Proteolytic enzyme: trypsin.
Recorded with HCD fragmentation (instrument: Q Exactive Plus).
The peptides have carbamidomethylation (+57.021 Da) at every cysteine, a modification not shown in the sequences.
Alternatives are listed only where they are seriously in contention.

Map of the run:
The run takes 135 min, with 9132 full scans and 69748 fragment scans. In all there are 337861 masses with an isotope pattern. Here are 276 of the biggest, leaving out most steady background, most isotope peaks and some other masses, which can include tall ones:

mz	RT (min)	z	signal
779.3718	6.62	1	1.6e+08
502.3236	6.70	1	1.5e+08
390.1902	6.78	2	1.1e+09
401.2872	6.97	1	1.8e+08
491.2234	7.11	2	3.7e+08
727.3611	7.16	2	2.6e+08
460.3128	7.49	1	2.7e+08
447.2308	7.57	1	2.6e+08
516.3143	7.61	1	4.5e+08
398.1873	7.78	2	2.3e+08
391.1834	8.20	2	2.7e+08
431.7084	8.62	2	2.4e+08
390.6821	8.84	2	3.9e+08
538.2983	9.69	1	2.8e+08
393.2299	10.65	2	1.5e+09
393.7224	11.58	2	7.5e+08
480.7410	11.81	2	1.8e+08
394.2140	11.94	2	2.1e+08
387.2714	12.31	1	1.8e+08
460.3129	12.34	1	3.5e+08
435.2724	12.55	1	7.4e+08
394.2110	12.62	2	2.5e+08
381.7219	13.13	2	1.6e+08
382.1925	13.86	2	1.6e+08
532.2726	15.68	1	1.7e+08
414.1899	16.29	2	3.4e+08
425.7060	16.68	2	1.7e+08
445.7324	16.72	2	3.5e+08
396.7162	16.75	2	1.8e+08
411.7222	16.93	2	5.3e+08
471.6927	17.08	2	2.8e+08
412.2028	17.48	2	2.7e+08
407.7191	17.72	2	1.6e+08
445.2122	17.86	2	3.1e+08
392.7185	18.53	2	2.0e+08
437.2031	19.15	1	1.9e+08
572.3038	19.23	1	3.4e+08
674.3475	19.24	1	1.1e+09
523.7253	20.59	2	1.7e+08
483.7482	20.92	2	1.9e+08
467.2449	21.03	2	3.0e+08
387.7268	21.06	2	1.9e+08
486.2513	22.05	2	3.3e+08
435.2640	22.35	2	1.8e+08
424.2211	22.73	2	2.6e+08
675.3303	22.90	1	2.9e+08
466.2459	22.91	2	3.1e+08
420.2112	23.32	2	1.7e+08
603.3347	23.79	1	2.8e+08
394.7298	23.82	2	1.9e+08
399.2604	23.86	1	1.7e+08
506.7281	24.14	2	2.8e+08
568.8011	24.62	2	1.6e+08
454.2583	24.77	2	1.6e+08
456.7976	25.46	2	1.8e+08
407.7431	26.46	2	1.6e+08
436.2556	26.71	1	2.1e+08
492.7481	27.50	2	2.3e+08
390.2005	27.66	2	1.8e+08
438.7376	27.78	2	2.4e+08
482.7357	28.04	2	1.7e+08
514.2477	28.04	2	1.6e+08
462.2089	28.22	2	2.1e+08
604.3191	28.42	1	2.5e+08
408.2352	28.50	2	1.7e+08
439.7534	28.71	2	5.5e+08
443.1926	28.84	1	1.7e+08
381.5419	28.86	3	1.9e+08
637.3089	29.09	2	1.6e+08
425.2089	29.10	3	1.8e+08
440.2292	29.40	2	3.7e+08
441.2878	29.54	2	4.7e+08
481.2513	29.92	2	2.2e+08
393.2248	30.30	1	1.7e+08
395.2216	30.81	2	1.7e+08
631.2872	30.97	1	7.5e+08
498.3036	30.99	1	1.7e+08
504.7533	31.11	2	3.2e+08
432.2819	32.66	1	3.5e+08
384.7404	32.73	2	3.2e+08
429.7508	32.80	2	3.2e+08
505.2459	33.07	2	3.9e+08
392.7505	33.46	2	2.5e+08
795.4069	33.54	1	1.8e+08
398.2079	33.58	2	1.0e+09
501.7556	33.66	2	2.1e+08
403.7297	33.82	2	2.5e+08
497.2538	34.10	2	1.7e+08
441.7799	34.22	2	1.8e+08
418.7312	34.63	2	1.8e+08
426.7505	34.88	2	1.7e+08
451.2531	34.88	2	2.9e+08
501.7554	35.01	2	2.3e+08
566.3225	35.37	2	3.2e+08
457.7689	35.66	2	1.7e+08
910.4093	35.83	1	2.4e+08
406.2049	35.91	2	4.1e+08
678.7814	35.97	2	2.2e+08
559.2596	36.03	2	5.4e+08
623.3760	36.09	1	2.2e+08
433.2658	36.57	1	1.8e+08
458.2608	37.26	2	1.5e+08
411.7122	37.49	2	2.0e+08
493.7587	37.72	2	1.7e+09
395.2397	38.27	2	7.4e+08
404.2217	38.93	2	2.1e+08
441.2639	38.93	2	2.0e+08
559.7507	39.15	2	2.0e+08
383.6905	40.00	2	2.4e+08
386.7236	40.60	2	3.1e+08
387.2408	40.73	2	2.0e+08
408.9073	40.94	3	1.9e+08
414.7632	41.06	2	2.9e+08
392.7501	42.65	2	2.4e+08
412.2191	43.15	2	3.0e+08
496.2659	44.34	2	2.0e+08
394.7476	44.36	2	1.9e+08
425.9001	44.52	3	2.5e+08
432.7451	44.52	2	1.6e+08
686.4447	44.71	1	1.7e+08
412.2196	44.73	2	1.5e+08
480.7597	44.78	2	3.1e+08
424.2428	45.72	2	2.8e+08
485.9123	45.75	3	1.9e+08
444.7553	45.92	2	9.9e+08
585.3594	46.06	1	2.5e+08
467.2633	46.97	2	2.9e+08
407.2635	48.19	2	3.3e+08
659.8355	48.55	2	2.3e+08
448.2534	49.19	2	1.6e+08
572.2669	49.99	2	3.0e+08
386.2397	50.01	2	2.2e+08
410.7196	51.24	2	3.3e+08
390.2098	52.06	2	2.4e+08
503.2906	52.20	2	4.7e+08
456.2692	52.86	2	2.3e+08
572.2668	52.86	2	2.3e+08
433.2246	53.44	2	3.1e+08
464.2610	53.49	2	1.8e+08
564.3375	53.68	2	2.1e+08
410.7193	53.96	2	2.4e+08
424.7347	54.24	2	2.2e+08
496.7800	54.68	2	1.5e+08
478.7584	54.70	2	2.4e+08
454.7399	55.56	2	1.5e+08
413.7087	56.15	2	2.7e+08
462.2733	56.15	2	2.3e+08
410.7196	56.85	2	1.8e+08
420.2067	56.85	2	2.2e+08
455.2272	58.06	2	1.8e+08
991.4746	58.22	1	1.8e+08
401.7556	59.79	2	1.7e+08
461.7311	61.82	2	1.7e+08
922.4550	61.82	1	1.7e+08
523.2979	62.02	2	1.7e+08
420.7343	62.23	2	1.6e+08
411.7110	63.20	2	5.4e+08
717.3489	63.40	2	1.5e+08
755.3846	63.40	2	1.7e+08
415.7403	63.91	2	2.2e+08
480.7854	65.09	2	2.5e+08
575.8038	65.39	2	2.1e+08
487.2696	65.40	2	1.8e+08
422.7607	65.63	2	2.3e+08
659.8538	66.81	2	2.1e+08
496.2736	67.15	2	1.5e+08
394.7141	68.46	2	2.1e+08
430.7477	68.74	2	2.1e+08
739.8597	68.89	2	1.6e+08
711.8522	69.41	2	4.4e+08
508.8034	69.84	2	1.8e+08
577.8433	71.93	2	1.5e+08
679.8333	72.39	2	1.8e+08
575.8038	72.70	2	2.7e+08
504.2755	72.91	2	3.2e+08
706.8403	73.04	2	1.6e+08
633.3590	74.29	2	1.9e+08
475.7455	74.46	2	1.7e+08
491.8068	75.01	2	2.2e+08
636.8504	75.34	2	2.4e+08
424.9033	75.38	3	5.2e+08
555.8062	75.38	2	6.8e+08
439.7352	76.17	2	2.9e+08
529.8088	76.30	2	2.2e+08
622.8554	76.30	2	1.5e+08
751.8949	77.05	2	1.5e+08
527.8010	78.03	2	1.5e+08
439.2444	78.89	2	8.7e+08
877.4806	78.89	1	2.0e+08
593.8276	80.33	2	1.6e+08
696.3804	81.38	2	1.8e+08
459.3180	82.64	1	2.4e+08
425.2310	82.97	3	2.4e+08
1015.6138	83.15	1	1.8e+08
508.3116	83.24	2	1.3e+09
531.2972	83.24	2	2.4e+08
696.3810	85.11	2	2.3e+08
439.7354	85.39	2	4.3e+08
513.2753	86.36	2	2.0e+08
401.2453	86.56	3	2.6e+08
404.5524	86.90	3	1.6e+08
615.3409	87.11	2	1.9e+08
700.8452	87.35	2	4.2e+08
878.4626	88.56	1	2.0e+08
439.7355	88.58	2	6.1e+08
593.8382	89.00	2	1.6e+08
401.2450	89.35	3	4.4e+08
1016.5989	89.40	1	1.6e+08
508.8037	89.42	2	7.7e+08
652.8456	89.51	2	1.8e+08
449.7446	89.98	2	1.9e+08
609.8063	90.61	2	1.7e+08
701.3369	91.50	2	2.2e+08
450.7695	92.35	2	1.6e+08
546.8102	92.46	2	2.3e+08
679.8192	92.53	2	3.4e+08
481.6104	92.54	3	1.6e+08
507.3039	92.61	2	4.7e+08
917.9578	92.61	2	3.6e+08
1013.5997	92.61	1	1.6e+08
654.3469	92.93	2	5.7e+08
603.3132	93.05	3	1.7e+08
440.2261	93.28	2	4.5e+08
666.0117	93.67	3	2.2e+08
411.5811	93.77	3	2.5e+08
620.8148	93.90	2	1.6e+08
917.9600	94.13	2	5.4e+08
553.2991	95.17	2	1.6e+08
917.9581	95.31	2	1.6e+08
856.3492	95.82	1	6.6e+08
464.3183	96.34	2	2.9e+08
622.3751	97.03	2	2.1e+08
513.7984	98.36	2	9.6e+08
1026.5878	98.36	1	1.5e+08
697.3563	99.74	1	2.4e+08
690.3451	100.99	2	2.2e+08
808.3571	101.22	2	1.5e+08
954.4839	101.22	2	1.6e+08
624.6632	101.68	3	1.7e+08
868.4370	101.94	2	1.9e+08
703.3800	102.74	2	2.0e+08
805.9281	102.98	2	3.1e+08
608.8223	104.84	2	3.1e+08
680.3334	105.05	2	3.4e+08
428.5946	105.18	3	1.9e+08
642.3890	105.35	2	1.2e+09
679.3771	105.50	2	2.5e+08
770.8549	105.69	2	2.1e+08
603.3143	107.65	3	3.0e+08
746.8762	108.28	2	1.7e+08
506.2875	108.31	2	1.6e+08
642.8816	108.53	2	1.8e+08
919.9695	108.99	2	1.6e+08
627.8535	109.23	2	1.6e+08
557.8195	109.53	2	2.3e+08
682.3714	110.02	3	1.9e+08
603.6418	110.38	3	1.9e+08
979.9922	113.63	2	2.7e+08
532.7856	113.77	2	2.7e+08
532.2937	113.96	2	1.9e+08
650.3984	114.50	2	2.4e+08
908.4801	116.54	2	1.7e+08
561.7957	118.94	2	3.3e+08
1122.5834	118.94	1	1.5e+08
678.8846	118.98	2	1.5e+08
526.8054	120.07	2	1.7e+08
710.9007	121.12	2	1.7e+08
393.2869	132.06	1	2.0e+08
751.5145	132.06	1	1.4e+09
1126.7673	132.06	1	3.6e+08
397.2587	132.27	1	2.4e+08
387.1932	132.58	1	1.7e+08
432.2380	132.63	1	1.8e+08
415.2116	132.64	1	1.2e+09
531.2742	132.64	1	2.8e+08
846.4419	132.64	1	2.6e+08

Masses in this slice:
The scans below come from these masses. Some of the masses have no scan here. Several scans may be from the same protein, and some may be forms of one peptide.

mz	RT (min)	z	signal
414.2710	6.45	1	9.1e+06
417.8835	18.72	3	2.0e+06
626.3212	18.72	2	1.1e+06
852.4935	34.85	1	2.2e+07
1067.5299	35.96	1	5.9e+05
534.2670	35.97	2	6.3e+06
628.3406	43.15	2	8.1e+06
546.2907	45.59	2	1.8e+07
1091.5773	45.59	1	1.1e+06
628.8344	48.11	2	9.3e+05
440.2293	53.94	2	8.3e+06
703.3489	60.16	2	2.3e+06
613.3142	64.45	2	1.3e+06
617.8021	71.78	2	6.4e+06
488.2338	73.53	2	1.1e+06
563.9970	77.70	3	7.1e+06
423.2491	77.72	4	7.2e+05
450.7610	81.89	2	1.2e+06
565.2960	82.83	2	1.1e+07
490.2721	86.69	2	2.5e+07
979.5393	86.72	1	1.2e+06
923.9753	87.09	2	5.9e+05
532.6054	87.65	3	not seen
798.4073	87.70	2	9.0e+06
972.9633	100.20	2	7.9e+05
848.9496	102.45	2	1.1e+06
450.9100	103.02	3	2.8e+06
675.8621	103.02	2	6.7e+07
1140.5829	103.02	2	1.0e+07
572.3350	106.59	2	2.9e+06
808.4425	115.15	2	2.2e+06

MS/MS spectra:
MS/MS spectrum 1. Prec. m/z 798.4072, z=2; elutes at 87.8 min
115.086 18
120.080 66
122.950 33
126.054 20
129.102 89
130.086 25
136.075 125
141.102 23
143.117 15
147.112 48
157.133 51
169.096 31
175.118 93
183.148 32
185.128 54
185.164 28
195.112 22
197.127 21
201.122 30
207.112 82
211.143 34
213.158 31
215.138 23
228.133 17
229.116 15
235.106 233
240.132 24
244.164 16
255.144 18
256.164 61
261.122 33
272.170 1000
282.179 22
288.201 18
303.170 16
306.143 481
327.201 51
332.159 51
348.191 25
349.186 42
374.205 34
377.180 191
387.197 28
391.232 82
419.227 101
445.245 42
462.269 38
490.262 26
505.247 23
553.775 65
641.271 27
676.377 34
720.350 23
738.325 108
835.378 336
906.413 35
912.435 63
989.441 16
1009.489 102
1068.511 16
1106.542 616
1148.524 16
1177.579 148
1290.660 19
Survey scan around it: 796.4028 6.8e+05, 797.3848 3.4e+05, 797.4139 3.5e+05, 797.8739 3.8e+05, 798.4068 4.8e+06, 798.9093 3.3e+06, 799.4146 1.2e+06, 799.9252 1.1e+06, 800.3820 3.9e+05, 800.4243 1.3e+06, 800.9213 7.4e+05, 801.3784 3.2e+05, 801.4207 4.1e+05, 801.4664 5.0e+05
Suggested sequence: AYAIAPPPLAEDDPR
Probability correct: 99%
Assigned peaks: 175.118 -> y1, 272.170 -> y2, 387.197 -> y3, 912.435 -> y8, 1009.489 -> y9, 505.247 -> y9 2+, 1106.542 -> y10, 553.775 -> y10 2+, 1177.579 -> y11, 1290.660 -> y12, 235.106 -> b2, 306.143 -> b3, 419.227 -> b4, 490.262 -> b5, 255.144 -> y2-NH3, 207.112 -> a2, 391.232 -> a4, 462.269 -> a5, 141.102 -> internal-AP-CO, 157.133 -> internal-AI-CO, 169.096 -> internal-AP, 183.148 -> internal-PL-CO, 185.128 -> internal-AI, 195.112 -> internal-PP, 211.143 -> internal-PL, 256.164 -> internal-AIA, 282.179 -> internal-IAP, 348.191 -> internal-YAI, 641.271 -> internal-PLAEDD, 136.075 -> immonium Y

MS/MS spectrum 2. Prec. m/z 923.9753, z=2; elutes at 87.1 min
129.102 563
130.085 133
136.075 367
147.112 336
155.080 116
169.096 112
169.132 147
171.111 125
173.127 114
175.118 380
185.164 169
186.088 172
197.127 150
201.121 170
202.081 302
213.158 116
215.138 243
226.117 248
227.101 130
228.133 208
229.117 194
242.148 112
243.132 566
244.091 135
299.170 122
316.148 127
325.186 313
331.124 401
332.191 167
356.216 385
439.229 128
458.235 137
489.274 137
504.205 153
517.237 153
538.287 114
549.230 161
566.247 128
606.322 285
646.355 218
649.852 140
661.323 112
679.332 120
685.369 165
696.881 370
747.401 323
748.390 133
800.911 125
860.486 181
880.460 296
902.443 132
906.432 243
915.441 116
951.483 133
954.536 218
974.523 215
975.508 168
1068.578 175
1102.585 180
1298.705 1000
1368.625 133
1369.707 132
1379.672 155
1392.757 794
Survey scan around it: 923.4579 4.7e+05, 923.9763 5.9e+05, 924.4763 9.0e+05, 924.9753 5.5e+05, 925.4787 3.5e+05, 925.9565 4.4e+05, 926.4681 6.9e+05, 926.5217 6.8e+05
Suggested sequence: SNEFAPVQNLTGSAVGQK
Probability correct: 90%
Assigned peaks: 147.112 -> y1, 332.191 -> y3, 646.355 -> y7, 747.401 -> y8, 860.486 -> y9, 974.523 -> y10, 1102.585 -> y11, 1298.705 -> y13, 649.852 -> y13 2+, 685.369 -> y14 2+, 880.460 -> y17 2+, 202.081 -> b2, 331.124 -> b3, 549.230 -> b5, 129.102 -> y1-H2O, 130.085 -> y1-NH3, 915.441 -> p-NH3 2+, 228.133 -> internal-AVG, 325.186 -> internal-PVQ, 439.229 -> internal-PVQN

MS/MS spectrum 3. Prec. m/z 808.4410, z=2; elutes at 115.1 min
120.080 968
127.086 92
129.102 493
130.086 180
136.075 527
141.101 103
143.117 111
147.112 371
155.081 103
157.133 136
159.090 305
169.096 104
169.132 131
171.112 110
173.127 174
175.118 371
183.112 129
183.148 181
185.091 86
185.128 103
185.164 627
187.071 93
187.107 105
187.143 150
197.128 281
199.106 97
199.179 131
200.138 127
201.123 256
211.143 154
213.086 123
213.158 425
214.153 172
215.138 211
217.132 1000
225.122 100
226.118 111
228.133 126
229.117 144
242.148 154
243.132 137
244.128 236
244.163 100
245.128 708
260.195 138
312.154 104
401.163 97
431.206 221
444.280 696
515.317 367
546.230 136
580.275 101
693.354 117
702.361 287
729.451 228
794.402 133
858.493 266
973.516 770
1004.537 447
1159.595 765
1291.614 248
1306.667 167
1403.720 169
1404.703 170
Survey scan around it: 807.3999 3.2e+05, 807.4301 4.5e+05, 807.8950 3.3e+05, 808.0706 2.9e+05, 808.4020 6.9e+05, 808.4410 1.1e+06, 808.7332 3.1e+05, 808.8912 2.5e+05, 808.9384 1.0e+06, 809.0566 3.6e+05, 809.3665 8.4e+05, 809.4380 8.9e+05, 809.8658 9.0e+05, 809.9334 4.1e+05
Suggested sequence: VLPFWN[+0.9840]ETIAPSIK
Probability correct: 99%
Assigned peaks: 147.112 -> y1, 260.195 -> y2, 444.280 -> y4, 515.317 -> y5, 729.451 -> y7, 858.493 -> y8, 973.516 -> y9, 1159.595 -> y10, 1306.667 -> y11, 1403.720 -> y12, 702.361 -> y12 2+, 213.158 -> b2, 129.102 -> y1-H2O, 130.086 -> y1-NH3, 693.354 -> y12-H2O 2+, 185.164 -> a2, 141.101 -> internal-AP-CO, 157.133 -> internal-IA-CO, 169.096 -> internal-AP, 173.127 -> internal-SI-CO, 183.112 -> internal-SI-H2O, 183.148 -> internal-LP-CO, 185.091 -> internal-PS, 185.128 -> internal-IA, 187.143 -> internal-TI-CO, 197.128 -> internal-TI-H2O, 201.123 -> internal-SI, 211.143 -> internal-LP, 215.138 -> internal-TI, 217.132 -> internal-PF-CO, 245.128 -> internal-PF, 431.206 -> internal-PFW, 546.230 -> internal-PFWN[+0.9840], 120.080 -> immonium F, 159.090 -> immonium W

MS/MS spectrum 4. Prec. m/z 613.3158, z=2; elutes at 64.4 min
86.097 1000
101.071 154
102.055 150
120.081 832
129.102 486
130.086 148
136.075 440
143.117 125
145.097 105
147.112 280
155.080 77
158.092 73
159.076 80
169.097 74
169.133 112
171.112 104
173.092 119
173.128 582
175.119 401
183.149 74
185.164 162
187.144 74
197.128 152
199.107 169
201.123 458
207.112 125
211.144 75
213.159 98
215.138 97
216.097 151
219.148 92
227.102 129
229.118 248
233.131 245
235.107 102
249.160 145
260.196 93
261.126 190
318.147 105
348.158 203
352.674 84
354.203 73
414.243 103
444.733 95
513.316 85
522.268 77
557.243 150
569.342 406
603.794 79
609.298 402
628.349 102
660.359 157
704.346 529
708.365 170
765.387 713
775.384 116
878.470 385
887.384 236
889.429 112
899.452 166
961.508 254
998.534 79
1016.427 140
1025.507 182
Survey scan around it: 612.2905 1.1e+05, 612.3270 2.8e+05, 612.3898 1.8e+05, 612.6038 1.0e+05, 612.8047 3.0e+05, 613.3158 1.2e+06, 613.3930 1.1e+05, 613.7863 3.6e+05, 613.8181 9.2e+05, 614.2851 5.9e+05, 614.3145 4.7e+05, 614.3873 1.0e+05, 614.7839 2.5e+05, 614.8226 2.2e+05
Suggested sequence: TVM[+15.9949]LGVSYSPR
Probability correct: 99%
Assigned peaks: 175.119 -> y1, 522.268 -> y4, 609.298 -> y5, 708.365 -> y6, 765.387 -> y7, 878.470 -> y8, 1025.507 -> y9, 201.123 -> b2, 348.158 -> b3, 158.092 -> y1-NH3, 961.508 -> y9-CH4SO, 173.128 -> a2, 318.147 -> internal-M[+15.9949]LG, 86.097 -> immonium L/I, 136.075 -> immonium Y

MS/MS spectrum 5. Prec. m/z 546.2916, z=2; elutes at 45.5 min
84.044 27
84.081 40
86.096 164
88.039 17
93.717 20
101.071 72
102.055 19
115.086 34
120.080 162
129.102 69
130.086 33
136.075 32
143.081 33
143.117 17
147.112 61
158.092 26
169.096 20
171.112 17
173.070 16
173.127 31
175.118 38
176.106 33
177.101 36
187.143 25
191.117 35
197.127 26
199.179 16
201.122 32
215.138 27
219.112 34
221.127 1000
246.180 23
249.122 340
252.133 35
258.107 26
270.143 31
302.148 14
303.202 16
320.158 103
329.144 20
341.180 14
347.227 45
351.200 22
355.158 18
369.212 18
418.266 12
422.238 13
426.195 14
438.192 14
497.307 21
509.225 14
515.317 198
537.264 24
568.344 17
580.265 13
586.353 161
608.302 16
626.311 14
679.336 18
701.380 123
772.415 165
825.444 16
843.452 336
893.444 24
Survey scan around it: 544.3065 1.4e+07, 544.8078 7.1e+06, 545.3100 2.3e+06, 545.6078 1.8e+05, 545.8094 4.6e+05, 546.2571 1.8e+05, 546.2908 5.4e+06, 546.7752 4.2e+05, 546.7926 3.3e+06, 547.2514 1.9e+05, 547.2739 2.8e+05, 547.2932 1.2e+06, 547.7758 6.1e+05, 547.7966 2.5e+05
Suggested sequence: TFAADAPATVK
Probability correct: 99%
Assigned peaks: 147.112 -> y1, 246.180 -> y2, 347.227 -> y3, 418.266 -> y4, 515.317 -> y5, 586.353 -> y6, 701.380 -> y7, 772.415 -> y8, 843.452 -> y9, 249.122 -> b2, 320.158 -> b3, 129.102 -> y1-H2O, 130.086 -> y1-NH3, 497.307 -> y5-H2O, 568.344 -> y6-H2O, 825.444 -> y9-H2O, 302.148 -> b3-H2O, 221.127 -> a2, 115.086 -> internal-AA-CO, 143.081 -> internal-AA, 169.096 -> internal-AP, 173.127 -> internal-TV-CO, 191.117 -> internal-FA-CO, 201.122 -> internal-TV, 219.112 -> internal-FA, 252.133 -> internal-PAT-H2O, 258.107 -> internal-AAD, 270.143 -> internal-PAT, 329.144 -> internal-AADA, 341.180 -> internal-APAT, 355.158 -> internal-ADAP, 369.212 -> internal-PATV, 84.081 -> immonium K-NH3, 88.039 -> immonium D, 120.080 -> immonium F

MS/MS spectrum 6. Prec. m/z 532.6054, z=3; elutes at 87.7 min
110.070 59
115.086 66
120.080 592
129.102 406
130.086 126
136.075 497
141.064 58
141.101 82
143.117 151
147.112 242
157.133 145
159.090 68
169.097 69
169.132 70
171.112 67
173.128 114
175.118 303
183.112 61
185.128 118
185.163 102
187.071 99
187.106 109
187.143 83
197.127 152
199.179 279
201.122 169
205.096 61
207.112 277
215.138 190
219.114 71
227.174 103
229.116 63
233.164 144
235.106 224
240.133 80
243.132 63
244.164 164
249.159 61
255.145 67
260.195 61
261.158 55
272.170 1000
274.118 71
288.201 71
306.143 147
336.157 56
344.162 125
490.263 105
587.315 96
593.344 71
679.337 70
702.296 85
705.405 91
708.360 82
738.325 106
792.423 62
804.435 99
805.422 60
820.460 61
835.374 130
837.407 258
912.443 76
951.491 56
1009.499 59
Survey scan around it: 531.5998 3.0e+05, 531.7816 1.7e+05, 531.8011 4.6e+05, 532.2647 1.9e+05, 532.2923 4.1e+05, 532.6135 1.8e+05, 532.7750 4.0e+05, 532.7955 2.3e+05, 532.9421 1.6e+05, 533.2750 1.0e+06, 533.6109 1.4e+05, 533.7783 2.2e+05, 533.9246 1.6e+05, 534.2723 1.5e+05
Same neutral mass as scan 1, in a different charge state and at about the same time. Shared peaks include scan 1's b2, b3, b5, y1, y2 and y8.
Suggested sequence: AYAIAPPPLAEDDPR
Probability correct: 99%
Assigned peaks: 175.118 -> y1, 272.170 -> y2, 702.296 -> y6, 912.443 -> y8, 235.106 -> b2, 306.143 -> b3, 490.263 -> b5, 587.315 -> b6, 255.145 -> y2-NH3, 207.112 -> a2, 136.075 -> immonium Y

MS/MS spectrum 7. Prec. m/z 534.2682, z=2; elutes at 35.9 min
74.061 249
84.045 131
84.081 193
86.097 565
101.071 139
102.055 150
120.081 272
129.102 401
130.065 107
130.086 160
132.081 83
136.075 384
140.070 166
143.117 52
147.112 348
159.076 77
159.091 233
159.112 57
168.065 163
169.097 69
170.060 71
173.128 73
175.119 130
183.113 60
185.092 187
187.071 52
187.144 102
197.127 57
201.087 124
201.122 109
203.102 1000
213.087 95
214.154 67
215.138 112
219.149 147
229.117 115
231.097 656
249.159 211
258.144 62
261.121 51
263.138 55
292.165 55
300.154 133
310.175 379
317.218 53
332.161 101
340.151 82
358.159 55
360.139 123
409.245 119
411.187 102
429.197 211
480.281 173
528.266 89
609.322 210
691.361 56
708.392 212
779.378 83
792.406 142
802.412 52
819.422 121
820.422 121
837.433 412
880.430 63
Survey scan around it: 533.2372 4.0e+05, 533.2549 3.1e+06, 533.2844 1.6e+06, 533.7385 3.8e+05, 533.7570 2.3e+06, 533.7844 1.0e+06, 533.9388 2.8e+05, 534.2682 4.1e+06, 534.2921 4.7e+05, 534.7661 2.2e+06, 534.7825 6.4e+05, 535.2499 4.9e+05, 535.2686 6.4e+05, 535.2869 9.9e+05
Suggested sequence: TEEVQ[+0.9840]AVYK
Probability correct: 99%
Assigned peaks: 147.112 -> y1, 310.175 -> y2, 409.245 -> y3, 480.281 -> y4, 609.322 -> y5, 708.392 -> y6, 837.433 -> y7, 231.097 -> b2, 360.139 -> b3, 129.102 -> y1-H2O, 130.086 -> y1-NH3, 292.165 -> y2-H2O, 691.361 -> y6-NH3, 819.422 -> y7-H2O, 213.087 -> b2-H2O, 74.061 -> a1, 203.102 -> a2, 201.087 -> internal-Q[+0.9840]A, 201.122 -> internal-EV-CO, 229.117 -> internal-EV, 263.138 -> internal-VY, 300.154 -> internal-VQ[+0.9840]A, 340.151 -> internal-EEV-H2O, 358.159 -> internal-EEV, 429.197 -> internal-EVQ[+0.9840]A, 84.045 -> immonium E-H2O, 84.081 -> immonium K-NH3, 102.055 -> immonium E, 136.075 -> immonium Y, 820.422 -> y7-H2O isotope

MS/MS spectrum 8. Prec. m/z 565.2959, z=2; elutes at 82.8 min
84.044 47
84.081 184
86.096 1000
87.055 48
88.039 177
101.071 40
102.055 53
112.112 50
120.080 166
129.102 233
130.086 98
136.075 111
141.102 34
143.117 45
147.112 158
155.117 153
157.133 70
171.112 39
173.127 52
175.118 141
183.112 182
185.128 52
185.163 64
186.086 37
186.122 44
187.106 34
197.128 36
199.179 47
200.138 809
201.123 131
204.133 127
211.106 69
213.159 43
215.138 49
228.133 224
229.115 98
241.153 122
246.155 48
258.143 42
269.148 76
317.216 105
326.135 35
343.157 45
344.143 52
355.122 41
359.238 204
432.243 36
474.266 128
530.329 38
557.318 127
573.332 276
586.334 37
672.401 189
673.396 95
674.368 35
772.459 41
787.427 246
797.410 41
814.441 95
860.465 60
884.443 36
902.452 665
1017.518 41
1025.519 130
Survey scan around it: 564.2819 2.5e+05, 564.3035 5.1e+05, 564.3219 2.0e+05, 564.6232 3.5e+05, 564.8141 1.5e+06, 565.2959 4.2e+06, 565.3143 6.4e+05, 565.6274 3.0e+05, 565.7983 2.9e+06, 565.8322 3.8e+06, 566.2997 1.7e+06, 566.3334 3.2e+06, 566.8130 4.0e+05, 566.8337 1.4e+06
Suggested sequence: NLDDVVDIAR
Probability correct: 99%
Assigned peaks: 175.118 -> y1, 246.155 -> y2, 359.238 -> y3, 474.266 -> y4, 573.332 -> y5, 672.401 -> y6, 787.427 -> y7, 902.452 -> y8, 228.133 -> b2, 343.157 -> b3, 211.106 -> b2-NH3, 326.135 -> b3-NH3, 87.055 -> a1, 200.138 -> a2, 157.133 -> internal-IA-CO, 185.128 -> internal-IA, 201.123 -> internal-LD-CO, 229.115 -> internal-LD, 344.143 -> internal-LDD, 86.096 -> immonium L/I, 88.039 -> immonium D

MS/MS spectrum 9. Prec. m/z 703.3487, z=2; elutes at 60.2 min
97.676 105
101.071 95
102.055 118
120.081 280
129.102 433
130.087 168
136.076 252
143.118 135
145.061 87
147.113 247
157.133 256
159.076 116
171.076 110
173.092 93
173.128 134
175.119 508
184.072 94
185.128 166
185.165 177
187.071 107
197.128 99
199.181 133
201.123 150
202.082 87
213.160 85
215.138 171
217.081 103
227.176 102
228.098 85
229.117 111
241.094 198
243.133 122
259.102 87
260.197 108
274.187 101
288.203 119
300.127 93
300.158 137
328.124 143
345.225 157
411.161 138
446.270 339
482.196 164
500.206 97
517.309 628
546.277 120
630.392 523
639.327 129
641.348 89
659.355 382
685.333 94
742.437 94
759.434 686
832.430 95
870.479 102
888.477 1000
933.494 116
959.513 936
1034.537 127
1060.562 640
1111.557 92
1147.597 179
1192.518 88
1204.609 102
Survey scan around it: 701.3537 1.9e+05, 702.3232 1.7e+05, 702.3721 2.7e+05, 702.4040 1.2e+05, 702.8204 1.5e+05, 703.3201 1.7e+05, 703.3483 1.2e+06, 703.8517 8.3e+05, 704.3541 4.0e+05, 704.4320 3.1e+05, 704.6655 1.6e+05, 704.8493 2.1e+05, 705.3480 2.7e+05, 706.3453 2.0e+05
Suggested sequence: GGSGSTAEEIATAVR
Probability correct: 99%
Assigned peaks: 175.119 -> y1, 274.187 -> y2, 345.225 -> y3, 446.270 -> y4, 517.309 -> y5, 630.392 -> y6, 759.434 -> y7, 888.477 -> y8, 959.513 -> y9, 1060.562 -> y10, 1147.597 -> y11, 1204.609 -> y12, 202.082 -> b3, 259.102 -> b4, 184.072 -> b3-H2O, 241.094 -> b4-H2O, 328.124 -> b5-H2O, 500.206 -> b7-H2O, 145.061 -> internal-GS, 157.133 -> internal-IA-CO, 173.092 -> internal-TA, 185.128 -> internal-IA, 215.138 -> internal-EI-CO, 243.133 -> internal-EI, 102.055 -> immonium E

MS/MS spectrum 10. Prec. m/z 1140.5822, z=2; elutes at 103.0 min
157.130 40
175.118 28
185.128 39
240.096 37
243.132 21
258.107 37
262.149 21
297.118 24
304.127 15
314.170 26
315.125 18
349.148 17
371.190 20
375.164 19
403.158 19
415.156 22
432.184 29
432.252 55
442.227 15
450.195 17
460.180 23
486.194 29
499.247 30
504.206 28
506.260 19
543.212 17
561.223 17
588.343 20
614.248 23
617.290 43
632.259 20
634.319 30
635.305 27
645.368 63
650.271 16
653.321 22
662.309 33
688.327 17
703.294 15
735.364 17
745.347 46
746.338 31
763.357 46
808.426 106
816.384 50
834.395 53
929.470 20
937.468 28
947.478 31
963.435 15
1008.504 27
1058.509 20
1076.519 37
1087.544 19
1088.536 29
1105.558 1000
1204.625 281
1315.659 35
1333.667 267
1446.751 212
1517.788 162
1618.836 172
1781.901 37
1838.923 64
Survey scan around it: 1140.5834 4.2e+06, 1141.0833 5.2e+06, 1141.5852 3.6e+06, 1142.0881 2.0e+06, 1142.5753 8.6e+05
Suggested sequence: VAAEHCR[+0.9840]GRVPVIAGTGANSTR
Probability correct: 35%
Assigned peaks: 175.118 -> y1, 763.357 -> y8, 834.395 -> y9, 947.478 -> y10, 371.190 -> b4, 1333.667 -> b12, 1446.751 -> b13, 1517.788 -> b14, 688.327 -> y7-H2O, 745.347 -> y8-H2O, 746.338 -> y8-NH3, 816.384 -> y9-H2O, 929.470 -> y10-H2O, 650.271 -> b6-H2O, 1315.659 -> b12-H2O

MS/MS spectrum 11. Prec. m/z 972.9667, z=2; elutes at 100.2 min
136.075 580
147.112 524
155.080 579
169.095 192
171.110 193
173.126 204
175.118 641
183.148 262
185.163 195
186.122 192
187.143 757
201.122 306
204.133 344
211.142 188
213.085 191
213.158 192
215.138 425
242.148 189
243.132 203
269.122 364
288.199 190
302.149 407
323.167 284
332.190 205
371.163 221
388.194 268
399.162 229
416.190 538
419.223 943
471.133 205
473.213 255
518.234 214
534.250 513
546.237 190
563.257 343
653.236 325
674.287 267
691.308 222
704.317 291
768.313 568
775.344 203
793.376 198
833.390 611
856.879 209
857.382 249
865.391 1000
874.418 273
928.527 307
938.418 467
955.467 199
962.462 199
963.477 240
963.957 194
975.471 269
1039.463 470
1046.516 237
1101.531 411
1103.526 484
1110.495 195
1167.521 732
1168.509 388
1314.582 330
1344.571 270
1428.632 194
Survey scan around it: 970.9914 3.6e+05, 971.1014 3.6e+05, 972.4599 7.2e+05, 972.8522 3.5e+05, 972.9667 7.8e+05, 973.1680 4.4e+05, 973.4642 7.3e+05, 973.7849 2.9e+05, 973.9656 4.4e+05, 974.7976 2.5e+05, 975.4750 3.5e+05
Suggested sequence: TIPGFNFGATGISM[+15.9949]DSGAGK isolated at M+1
Probability correct: 99%
Assigned peaks: 147.112 -> y1, 204.133 -> y2, 332.190 -> y4, 419.223 -> y5, 534.250 -> y6, 768.313 -> y8, 938.418 -> y10, 1039.463 -> y11, 1110.495 -> y12, 1167.521 -> y13, 1314.582 -> y14, 1428.632 -> y15, 865.391 -> y18 2+, 215.138 -> b2, 186.122 -> y2-H2O, 704.317 -> y8-CH4SO, 874.418 -> y10-CH4SO, 975.471 -> y11-CH4SO, 1103.526 -> y13-CH4SO, 833.390 -> y18-CH4SO 2+, 856.879 -> y18-NH3 2+, 187.143 -> a2, 302.149 -> internal-PGF, 416.190 -> internal-PGFN, 563.257 -> internal-PGFNF, 857.382 -> y18-NH3 2+ isotope

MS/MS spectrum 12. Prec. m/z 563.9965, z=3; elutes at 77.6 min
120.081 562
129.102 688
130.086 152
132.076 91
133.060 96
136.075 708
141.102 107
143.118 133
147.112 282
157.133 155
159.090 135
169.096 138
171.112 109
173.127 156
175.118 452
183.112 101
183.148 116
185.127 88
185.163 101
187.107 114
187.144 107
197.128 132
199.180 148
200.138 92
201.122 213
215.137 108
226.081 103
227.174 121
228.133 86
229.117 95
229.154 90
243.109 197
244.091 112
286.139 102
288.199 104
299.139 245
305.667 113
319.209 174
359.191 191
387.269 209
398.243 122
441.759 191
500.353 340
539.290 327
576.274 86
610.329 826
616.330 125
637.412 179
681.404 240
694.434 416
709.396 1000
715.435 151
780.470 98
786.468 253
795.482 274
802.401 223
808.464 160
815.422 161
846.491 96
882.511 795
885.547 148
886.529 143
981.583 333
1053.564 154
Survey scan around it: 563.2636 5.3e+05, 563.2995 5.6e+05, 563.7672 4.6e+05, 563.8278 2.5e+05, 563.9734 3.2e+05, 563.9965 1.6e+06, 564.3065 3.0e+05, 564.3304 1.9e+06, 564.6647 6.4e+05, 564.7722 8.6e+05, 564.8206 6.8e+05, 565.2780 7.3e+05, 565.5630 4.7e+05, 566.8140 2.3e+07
Suggested sequence: RPAVDAVVSTGHLVLR
Probability correct: 99%
Assigned peaks: 175.118 -> y1, 288.199 -> y2, 387.269 -> y3, 500.353 -> y4, 637.412 -> y5, 319.209 -> y5 2+, 694.434 -> y6, 795.482 -> y7, 398.243 -> y7 2+, 882.511 -> y8, 441.759 -> y8 2+, 981.583 -> y9, 539.290 -> b5, 610.329 -> b6, 305.667 -> b6 2+, 709.396 -> b7, 808.464 -> b8, 1053.564 -> b11, 681.404 -> a7, 780.470 -> a8, 141.102 -> internal-PA-CO, 143.118 -> internal-AV-CO, 169.096 -> internal-PA, 171.112 -> internal-AV, 187.107 -> internal-VS, 286.139 -> internal-AVD

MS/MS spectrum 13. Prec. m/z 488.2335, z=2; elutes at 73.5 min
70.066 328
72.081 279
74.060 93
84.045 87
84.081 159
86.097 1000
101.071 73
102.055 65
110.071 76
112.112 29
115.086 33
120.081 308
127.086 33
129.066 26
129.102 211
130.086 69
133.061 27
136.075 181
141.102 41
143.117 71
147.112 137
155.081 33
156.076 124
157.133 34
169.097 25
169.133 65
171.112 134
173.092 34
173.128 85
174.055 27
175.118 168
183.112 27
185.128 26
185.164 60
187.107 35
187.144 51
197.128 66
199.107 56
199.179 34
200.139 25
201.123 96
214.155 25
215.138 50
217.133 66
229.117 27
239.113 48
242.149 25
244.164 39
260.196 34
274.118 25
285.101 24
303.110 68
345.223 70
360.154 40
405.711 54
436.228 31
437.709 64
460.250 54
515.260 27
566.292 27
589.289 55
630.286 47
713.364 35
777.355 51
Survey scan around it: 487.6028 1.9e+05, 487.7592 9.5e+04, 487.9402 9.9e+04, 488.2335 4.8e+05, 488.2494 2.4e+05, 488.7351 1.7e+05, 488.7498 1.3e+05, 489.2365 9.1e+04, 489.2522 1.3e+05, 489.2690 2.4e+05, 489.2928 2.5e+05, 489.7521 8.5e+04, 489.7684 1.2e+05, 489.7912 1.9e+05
Suggested sequence: TPFDLVM[+15.9949]H
Probability correct: 90%
Assigned peaks: 156.076 -> y1, 303.110 -> y2, 515.260 -> y4, 630.286 -> y5, 777.355 -> y6, 437.709 -> y7 2+, 199.107 -> b2, 239.113 -> y2-CH4SO, 285.101 -> y2-H2O, 566.292 -> y5-CH4SO, 405.711 -> y7-CH4SO 2+, 74.060 -> a1, 171.112 -> a2, 201.123 -> internal-DL-CO, 229.117 -> internal-DL, 360.154 -> internal-PFD, 70.066 -> immonium P, 72.081 -> immonium V, 86.097 -> immonium L/I, 110.071 -> immonium H, 120.081 -> immonium F

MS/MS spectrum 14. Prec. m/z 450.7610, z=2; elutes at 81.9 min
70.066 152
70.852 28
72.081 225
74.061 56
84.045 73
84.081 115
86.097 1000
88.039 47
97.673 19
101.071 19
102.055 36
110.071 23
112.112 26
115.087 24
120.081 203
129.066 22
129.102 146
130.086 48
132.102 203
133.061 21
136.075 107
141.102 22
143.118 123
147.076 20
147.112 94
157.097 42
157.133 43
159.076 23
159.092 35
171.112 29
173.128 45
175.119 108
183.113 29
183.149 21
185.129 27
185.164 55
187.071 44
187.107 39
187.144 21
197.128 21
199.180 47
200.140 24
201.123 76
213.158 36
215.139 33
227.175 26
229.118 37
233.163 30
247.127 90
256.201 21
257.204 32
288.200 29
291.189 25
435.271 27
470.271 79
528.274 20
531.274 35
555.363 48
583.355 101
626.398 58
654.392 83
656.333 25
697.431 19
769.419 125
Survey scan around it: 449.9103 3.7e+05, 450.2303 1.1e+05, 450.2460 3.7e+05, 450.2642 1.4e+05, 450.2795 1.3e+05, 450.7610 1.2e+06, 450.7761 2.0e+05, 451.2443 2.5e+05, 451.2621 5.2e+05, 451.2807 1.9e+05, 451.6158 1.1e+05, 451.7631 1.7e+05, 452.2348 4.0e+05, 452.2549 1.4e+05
Suggested sequence: ARELLADL
Probability correct: 45%
Assigned peaks: 132.102 -> y1, 247.127 -> y2, 470.271 -> b4, 583.355 -> b5, 654.392 -> b6, 769.419 -> b7, 229.118 -> y2-H2O, 555.363 -> a5, 626.398 -> a6, 84.045 -> immonium E-H2O, 86.097 -> immonium L/I, 88.039 -> immonium D, 102.055 -> immonium E

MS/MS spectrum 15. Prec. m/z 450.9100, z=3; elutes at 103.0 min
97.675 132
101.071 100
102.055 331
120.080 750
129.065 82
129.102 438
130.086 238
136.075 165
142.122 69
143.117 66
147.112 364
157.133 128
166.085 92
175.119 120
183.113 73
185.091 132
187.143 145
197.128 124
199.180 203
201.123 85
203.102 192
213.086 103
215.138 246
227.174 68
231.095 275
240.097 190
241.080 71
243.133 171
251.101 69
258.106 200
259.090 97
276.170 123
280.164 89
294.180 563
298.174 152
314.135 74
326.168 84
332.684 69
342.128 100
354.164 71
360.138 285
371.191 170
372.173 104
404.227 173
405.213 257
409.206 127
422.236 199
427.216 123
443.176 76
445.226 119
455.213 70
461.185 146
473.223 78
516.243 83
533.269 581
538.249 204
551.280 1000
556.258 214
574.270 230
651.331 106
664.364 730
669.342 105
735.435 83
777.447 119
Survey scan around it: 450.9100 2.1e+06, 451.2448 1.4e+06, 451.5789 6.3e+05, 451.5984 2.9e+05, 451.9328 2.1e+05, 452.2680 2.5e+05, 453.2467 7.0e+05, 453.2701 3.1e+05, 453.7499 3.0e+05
Suggested sequence: LTTEELIEQFK
Probability correct: 99%
Assigned peaks: 147.112 -> y1, 294.180 -> y2, 422.236 -> y3, 551.280 -> y4, 664.364 -> y5, 332.684 -> y5 2+, 777.447 -> y6, 215.138 -> b2, 445.226 -> b4, 574.270 -> b5, 129.102 -> y1-H2O, 130.086 -> y1-NH3, 276.170 -> y2-H2O, 404.227 -> y3-H2O, 405.213 -> y3-NH3, 533.269 -> y4-H2O, 197.128 -> b2-H2O, 298.174 -> b3-H2O, 427.216 -> b4-H2O, 556.258 -> b5-H2O, 669.342 -> b6-H2O, 187.143 -> a2, 185.091 -> internal-TT-H2O, 199.180 -> internal-LI-CO, 203.102 -> internal-TT, 213.086 -> internal-TE-H2O, 227.174 -> internal-LI, 231.095 -> internal-TE, 240.097 -> internal-EQ-H2O, 241.080 -> internal-EE-H2O, 243.133 -> internal-EL, 258.106 -> internal-EQ, 259.090 -> internal-EE, 342.128 -> internal-TEE-H2O, 354.164 -> internal-EEL-H2O, 360.138 -> internal-TEE, 371.191 -> internal-IEQ, 372.173 -> internal-EEL, 461.185 -> internal-TTEE, 473.223 -> internal-TEEL, 101.071 -> immonium Q, 102.055 -> immonium E, 120.080 -> immonium F

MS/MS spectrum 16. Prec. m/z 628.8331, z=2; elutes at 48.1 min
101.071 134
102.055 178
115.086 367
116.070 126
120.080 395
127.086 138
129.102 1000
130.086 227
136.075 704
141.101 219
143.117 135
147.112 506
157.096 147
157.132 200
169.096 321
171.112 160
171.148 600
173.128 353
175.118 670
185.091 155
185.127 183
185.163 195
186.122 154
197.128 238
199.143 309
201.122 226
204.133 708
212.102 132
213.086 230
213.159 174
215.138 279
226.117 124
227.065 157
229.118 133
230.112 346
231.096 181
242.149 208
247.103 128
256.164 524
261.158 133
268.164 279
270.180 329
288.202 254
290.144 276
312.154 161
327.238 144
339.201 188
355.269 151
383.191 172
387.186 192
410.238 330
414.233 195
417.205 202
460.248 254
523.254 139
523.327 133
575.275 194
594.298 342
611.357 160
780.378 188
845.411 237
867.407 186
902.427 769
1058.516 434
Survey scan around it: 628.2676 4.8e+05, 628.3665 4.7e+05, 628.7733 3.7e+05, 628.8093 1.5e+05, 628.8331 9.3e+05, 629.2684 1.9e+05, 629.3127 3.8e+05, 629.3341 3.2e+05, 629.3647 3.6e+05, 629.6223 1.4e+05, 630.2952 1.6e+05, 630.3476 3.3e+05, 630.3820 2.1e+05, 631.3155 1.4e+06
Suggested sequence: VVGVGGGGVN[+0.9840]AVN[+0.9840]R
Probability correct: 99%
Assigned peaks: 175.118 -> y1, 290.144 -> y2, 460.248 -> y4, 575.275 -> y5, 845.411 -> y9, 902.427 -> y10, 1058.516 -> y12, 199.143 -> b2, 256.164 -> b3, 780.378 -> b10-NH3, 171.148 -> a2

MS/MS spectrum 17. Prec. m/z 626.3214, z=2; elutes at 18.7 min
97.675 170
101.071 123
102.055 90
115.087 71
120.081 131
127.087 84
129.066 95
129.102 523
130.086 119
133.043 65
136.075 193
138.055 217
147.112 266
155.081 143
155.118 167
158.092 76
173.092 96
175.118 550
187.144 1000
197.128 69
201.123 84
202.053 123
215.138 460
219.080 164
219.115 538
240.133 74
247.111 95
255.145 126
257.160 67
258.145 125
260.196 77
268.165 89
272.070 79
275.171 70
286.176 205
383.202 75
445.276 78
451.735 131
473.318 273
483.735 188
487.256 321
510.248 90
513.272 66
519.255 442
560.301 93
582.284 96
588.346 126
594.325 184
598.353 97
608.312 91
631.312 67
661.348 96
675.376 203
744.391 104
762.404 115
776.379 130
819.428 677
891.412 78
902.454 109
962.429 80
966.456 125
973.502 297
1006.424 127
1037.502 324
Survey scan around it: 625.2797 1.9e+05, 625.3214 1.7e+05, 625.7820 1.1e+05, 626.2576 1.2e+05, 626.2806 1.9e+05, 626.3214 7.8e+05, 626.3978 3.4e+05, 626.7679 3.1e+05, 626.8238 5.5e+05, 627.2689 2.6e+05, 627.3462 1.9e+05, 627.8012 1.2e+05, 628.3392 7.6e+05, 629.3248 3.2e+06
Suggested sequence: TIAM[+15.9949]GSSDGLKR
Probability correct: 99%
Assigned peaks: 175.118 -> y1, 473.318 -> y4, 588.346 -> y5, 675.376 -> y6, 762.404 -> y7, 819.428 -> y8, 966.456 -> y9, 483.735 -> y9 2+, 1037.502 -> y10, 519.255 -> y10 2+, 215.138 -> b2, 286.176 -> b3, 158.092 -> y1-NH3, 744.391 -> y7-H2O, 451.735 -> y9-CH4SO 2+, 973.502 -> y10-CH4SO, 487.256 -> y10-CH4SO 2+, 510.248 -> y10-H2O 2+, 197.128 -> b2-H2O, 268.165 -> b3-H2O, 187.144 -> a2, 594.325 -> p-CH4SO 2+, 219.080 -> internal-AM[+15.9949]

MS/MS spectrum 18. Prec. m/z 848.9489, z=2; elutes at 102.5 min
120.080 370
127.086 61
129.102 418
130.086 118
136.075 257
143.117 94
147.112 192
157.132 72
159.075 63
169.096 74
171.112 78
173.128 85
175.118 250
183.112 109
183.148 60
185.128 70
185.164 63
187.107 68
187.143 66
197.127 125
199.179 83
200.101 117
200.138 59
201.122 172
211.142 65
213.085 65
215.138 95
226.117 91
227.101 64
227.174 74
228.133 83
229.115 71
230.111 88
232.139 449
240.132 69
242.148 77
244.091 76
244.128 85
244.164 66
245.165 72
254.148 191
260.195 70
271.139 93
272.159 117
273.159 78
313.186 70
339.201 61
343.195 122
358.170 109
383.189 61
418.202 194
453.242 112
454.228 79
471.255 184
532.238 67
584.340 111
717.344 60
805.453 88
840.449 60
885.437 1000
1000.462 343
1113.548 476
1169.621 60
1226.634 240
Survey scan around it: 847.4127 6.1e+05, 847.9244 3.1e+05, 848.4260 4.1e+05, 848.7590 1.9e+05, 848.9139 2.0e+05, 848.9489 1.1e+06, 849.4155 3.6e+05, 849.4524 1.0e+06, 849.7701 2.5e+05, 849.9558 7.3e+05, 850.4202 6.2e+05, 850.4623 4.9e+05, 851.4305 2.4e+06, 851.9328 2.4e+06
Suggested sequence: LSAAQIIDPAALDADGR
Probability correct: 99%
Assigned peaks: 175.118 -> y1, 232.139 -> y2, 418.202 -> y4, 717.344 -> y7, 885.437 -> y9, 1000.462 -> y10, 1113.548 -> y11, 1226.634 -> y12, 201.122 -> b2, 272.159 -> b3, 343.195 -> b4, 471.255 -> b5, 584.340 -> b6, 183.112 -> b2-H2O, 254.148 -> b3-H2O, 453.242 -> b5-H2O, 454.228 -> b5-NH3, 173.128 -> a2, 244.164 -> a3, 157.132 -> internal-AL-CO, 159.075 -> internal-SA, 169.096 -> internal-PA, 185.128 -> internal-AL, 199.179 -> internal-II-CO, 200.101 -> internal-AQ, 213.085 -> internal-DP, 227.174 -> internal-II, 229.115 -> internal-ID, 230.111 -> internal-SAA, 240.132 -> internal-PAA, 242.148 -> internal-QI, 244.091 -> internal-ADG, 271.139 -> internal-AAQ, 313.186 -> internal-AQI, 358.170 -> internal-SAAQ

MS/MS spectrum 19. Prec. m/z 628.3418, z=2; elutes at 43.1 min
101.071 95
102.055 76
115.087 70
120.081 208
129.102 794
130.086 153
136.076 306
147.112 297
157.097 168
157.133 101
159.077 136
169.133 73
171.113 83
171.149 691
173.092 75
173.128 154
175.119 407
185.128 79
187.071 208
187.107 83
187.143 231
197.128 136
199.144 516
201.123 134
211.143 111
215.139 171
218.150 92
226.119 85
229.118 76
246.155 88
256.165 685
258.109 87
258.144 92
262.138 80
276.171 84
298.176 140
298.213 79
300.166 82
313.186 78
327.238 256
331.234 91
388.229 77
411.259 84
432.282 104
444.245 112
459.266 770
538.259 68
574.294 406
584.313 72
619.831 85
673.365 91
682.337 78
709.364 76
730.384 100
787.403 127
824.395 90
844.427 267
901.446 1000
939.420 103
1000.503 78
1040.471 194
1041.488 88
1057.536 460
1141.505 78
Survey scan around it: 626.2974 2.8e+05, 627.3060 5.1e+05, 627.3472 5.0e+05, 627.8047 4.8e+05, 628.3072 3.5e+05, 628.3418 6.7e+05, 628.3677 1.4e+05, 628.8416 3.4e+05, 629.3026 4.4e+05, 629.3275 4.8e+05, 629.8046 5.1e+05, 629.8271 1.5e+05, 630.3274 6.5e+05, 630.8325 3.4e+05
Against scan 16, this peptide measures about 0.98 Da lighter. Recurring here: that scan's b2, b3 and y1. Shifted by that mass: that scan's y4 to 459.266, y5 to 574.294, y9 to 844.427, y10 to 901.446, y12 to 1057.536.
Suggested sequence: VVGVGGGGVN[+0.9840]AVNR
Probability correct: 98%
Assigned peaks: 175.119 -> y1, 388.229 -> y3, 459.266 -> y4, 574.294 -> y5, 673.365 -> y6, 730.384 -> y7, 787.403 -> y8, 844.427 -> y9, 901.446 -> y10, 1057.536 -> y12, 199.144 -> b2, 256.165 -> b3, 171.149 -> a2, 619.831 -> p-NH3 2+, 129.102 -> internal-VG-CO, 157.097 -> internal-VG, 159.077 -> internal-N[+0.9840]A-CO, 171.113 -> internal-AV, 187.071 -> internal-N[+0.9840]A, 313.186 -> internal-VGVG

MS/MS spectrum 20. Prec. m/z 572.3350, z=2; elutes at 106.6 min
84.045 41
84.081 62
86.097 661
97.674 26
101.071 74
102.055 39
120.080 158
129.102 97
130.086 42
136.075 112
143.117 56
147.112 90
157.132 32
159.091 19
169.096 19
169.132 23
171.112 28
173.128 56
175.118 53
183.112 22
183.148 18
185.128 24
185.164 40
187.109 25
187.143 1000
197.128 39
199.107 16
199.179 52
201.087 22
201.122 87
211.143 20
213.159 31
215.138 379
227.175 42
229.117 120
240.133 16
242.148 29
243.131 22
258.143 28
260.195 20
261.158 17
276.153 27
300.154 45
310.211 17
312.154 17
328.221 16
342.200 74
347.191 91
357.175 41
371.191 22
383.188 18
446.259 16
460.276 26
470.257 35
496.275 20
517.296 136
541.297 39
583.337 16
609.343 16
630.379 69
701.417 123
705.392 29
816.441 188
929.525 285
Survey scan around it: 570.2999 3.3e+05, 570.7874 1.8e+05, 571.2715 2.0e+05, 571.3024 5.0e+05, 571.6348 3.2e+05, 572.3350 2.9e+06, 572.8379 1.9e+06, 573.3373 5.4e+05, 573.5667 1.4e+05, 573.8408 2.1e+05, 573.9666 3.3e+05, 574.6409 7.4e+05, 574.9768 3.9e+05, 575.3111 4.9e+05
Suggested sequence: TLLDALGLAEK
Probability correct: 99%
Assigned peaks: 147.112 -> y1, 276.153 -> y2, 347.191 -> y3, 460.276 -> y4, 517.296 -> y5, 630.379 -> y6, 701.417 -> y7, 816.441 -> y8, 929.525 -> y9, 215.138 -> b2, 328.221 -> b3, 129.102 -> y1-H2O, 130.086 -> y1-NH3, 258.143 -> y2-H2O, 197.128 -> b2-H2O, 310.211 -> b3-H2O, 496.275 -> b5-H2O, 187.143 -> a2, 143.117 -> internal-LG-CO, 157.132 -> internal-AL-CO, 171.112 -> internal-LG, 185.128 -> internal-AL, 199.179 -> internal-LL-CO, 201.087 -> internal-AE, 201.122 -> internal-LD-CO, 227.175 -> internal-LL, 229.117 -> internal-LD, 242.148 -> internal-ALG, 300.154 -> internal-LDA, 342.200 -> internal-LLD, 357.175 -> internal-DALG, 371.191 -> internal-GLAE, 84.045 -> immonium E-H2O, 84.081 -> immonium K-NH3, 86.097 -> immonium L/I, 102.055 -> immonium E

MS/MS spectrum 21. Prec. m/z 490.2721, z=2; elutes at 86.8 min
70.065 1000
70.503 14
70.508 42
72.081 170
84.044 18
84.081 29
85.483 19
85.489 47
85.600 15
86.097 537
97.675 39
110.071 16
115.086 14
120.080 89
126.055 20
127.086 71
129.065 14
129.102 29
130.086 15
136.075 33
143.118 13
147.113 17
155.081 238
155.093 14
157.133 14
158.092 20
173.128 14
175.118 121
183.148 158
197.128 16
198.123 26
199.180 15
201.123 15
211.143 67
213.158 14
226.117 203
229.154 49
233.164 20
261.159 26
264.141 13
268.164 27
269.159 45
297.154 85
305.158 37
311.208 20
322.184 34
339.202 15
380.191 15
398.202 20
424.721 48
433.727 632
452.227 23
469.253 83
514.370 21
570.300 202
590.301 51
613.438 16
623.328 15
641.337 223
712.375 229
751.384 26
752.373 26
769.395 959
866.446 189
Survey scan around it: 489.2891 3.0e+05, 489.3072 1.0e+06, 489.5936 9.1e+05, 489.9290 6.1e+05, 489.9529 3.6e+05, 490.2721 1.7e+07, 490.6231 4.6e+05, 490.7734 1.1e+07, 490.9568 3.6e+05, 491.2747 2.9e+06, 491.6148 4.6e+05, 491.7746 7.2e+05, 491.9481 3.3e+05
Suggested sequence: LPGAATFFR
Probability correct: 99%
Assigned peaks: 175.118 -> y1, 322.184 -> y2, 469.253 -> y3, 570.300 -> y4, 641.337 -> y5, 712.375 -> y6, 769.395 -> y7, 866.446 -> y8, 433.727 -> y8 2+, 211.143 -> b2, 268.164 -> b3, 339.202 -> b4, 158.092 -> y1-NH3, 305.158 -> y2-NH3, 452.227 -> y3-NH3, 623.328 -> y5-H2O, 751.384 -> y7-H2O, 752.373 -> y7-NH3, 424.721 -> y8-H2O 2+, 183.148 -> a2, 311.208 -> a4, 127.086 -> internal-PG-CO, 129.065 -> internal-GA, 155.081 -> internal-PG, 226.117 -> internal-PGA, 297.154 -> internal-PGAA, 398.202 -> internal-PGAAT, 70.065 -> immonium P, 86.097 -> immonium L/I, 120.080 -> immonium F

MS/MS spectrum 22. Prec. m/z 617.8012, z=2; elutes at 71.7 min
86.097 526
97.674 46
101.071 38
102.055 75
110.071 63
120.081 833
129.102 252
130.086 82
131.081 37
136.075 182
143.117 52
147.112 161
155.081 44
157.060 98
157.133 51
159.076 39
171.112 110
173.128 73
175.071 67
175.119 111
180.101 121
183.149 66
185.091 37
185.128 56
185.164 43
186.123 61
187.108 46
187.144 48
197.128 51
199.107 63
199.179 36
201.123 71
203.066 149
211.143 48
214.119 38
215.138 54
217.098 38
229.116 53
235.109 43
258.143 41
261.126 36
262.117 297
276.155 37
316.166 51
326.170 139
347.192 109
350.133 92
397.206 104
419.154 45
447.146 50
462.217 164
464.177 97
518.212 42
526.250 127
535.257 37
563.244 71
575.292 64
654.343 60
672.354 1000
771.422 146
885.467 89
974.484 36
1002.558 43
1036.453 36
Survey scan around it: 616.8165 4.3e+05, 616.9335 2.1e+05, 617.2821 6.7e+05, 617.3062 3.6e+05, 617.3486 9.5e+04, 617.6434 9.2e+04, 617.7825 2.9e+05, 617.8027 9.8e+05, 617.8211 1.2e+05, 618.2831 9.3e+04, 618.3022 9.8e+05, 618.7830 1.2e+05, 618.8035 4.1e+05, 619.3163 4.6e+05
Suggested sequence: no confident match

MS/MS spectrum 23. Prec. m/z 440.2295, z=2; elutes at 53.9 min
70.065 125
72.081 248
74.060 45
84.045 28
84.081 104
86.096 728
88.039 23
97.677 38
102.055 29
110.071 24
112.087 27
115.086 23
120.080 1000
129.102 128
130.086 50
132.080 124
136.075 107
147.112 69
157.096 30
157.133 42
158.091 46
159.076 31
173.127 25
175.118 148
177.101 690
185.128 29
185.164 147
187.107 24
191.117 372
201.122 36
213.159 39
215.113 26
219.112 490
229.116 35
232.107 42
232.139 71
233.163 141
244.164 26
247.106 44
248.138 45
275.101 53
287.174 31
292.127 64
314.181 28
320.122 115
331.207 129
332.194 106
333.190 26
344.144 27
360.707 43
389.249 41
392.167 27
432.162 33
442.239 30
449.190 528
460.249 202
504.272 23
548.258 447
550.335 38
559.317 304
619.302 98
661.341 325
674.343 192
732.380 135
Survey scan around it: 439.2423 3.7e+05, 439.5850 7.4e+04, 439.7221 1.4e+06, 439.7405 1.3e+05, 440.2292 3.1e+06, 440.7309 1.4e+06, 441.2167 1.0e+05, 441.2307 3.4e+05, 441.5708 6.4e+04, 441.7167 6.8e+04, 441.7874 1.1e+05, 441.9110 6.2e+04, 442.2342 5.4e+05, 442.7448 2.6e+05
Suggested sequence: FALVGCGR
Probability correct: 99%
Assigned peaks: 175.118 -> y1, 232.139 -> y2, 392.167 -> y3, 449.190 -> y4, 548.258 -> y5, 661.341 -> y6, 732.380 -> y7, 219.112 -> b2, 332.194 -> b3, 158.091 -> y1-NH3, 215.113 -> y2-NH3, 432.162 -> y4-NH3, 314.181 -> b3-H2O, 191.117 -> a2, 129.102 -> internal-VG-CO, 157.096 -> internal-VG, 157.133 -> internal-AL-CO, 185.128 -> internal-AL, 185.164 -> internal-LV-CO, 213.159 -> internal-LV, 72.081 -> immonium V, 86.096 -> immonium L/I, 112.087 -> immonium R-NH3, 120.080 -> immonium F

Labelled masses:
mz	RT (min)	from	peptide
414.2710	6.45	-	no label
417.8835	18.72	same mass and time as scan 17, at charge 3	TIAM[+15.9949]GSSDGLKR
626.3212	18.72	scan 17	TIAM[+15.9949]GSSDGLKR
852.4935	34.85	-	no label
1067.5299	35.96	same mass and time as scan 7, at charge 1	TEEVQ[+0.9840]AVYK
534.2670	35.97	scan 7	TEEVQ[+0.9840]AVYK
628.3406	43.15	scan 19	VVGVGGGGVN[+0.9840]AVNR
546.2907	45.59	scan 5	TFAADAPATVK
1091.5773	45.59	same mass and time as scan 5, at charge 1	TFAADAPATVK
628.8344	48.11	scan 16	VVGVGGGGVN[+0.9840]AVN[+0.9840]R
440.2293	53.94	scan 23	FALVGCGR
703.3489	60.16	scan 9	GGSGSTAEEIATAVR
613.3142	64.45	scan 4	TVM[+15.9949]LGVSYSPR
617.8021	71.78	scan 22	no label
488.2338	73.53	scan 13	TPFDLVM[+15.9949]H
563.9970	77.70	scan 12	RPAVDAVVSTGHLVLR
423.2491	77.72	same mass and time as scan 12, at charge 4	RPAVDAVVSTGHLVLR
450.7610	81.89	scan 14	ARELLADL (only a guess)
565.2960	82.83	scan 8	NLDDVVDIAR
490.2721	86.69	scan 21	LPGAATFFR
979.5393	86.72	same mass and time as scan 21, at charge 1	LPGAATFFR
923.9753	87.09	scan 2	SNEFAPVQNLTGSAVGQK
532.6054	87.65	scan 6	AYAIAPPPLAEDDPR
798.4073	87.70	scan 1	AYAIAPPPLAEDDPR
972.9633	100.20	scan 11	TIPGFNFGATGISM[+15.9949]DSGAGK isolated at M+1
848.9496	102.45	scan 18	LSAAQIIDPAALDADGR
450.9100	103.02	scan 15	LTTEELIEQFK
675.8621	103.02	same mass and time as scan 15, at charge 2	LTTEELIEQFK
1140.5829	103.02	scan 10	VAAEHCR[+0.9840]GRVPVIAGTGANSTR (only a guess)
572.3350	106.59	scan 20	TLLDALGLAEK
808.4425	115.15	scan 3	VLPFWN[+0.9840]ETIAPSIK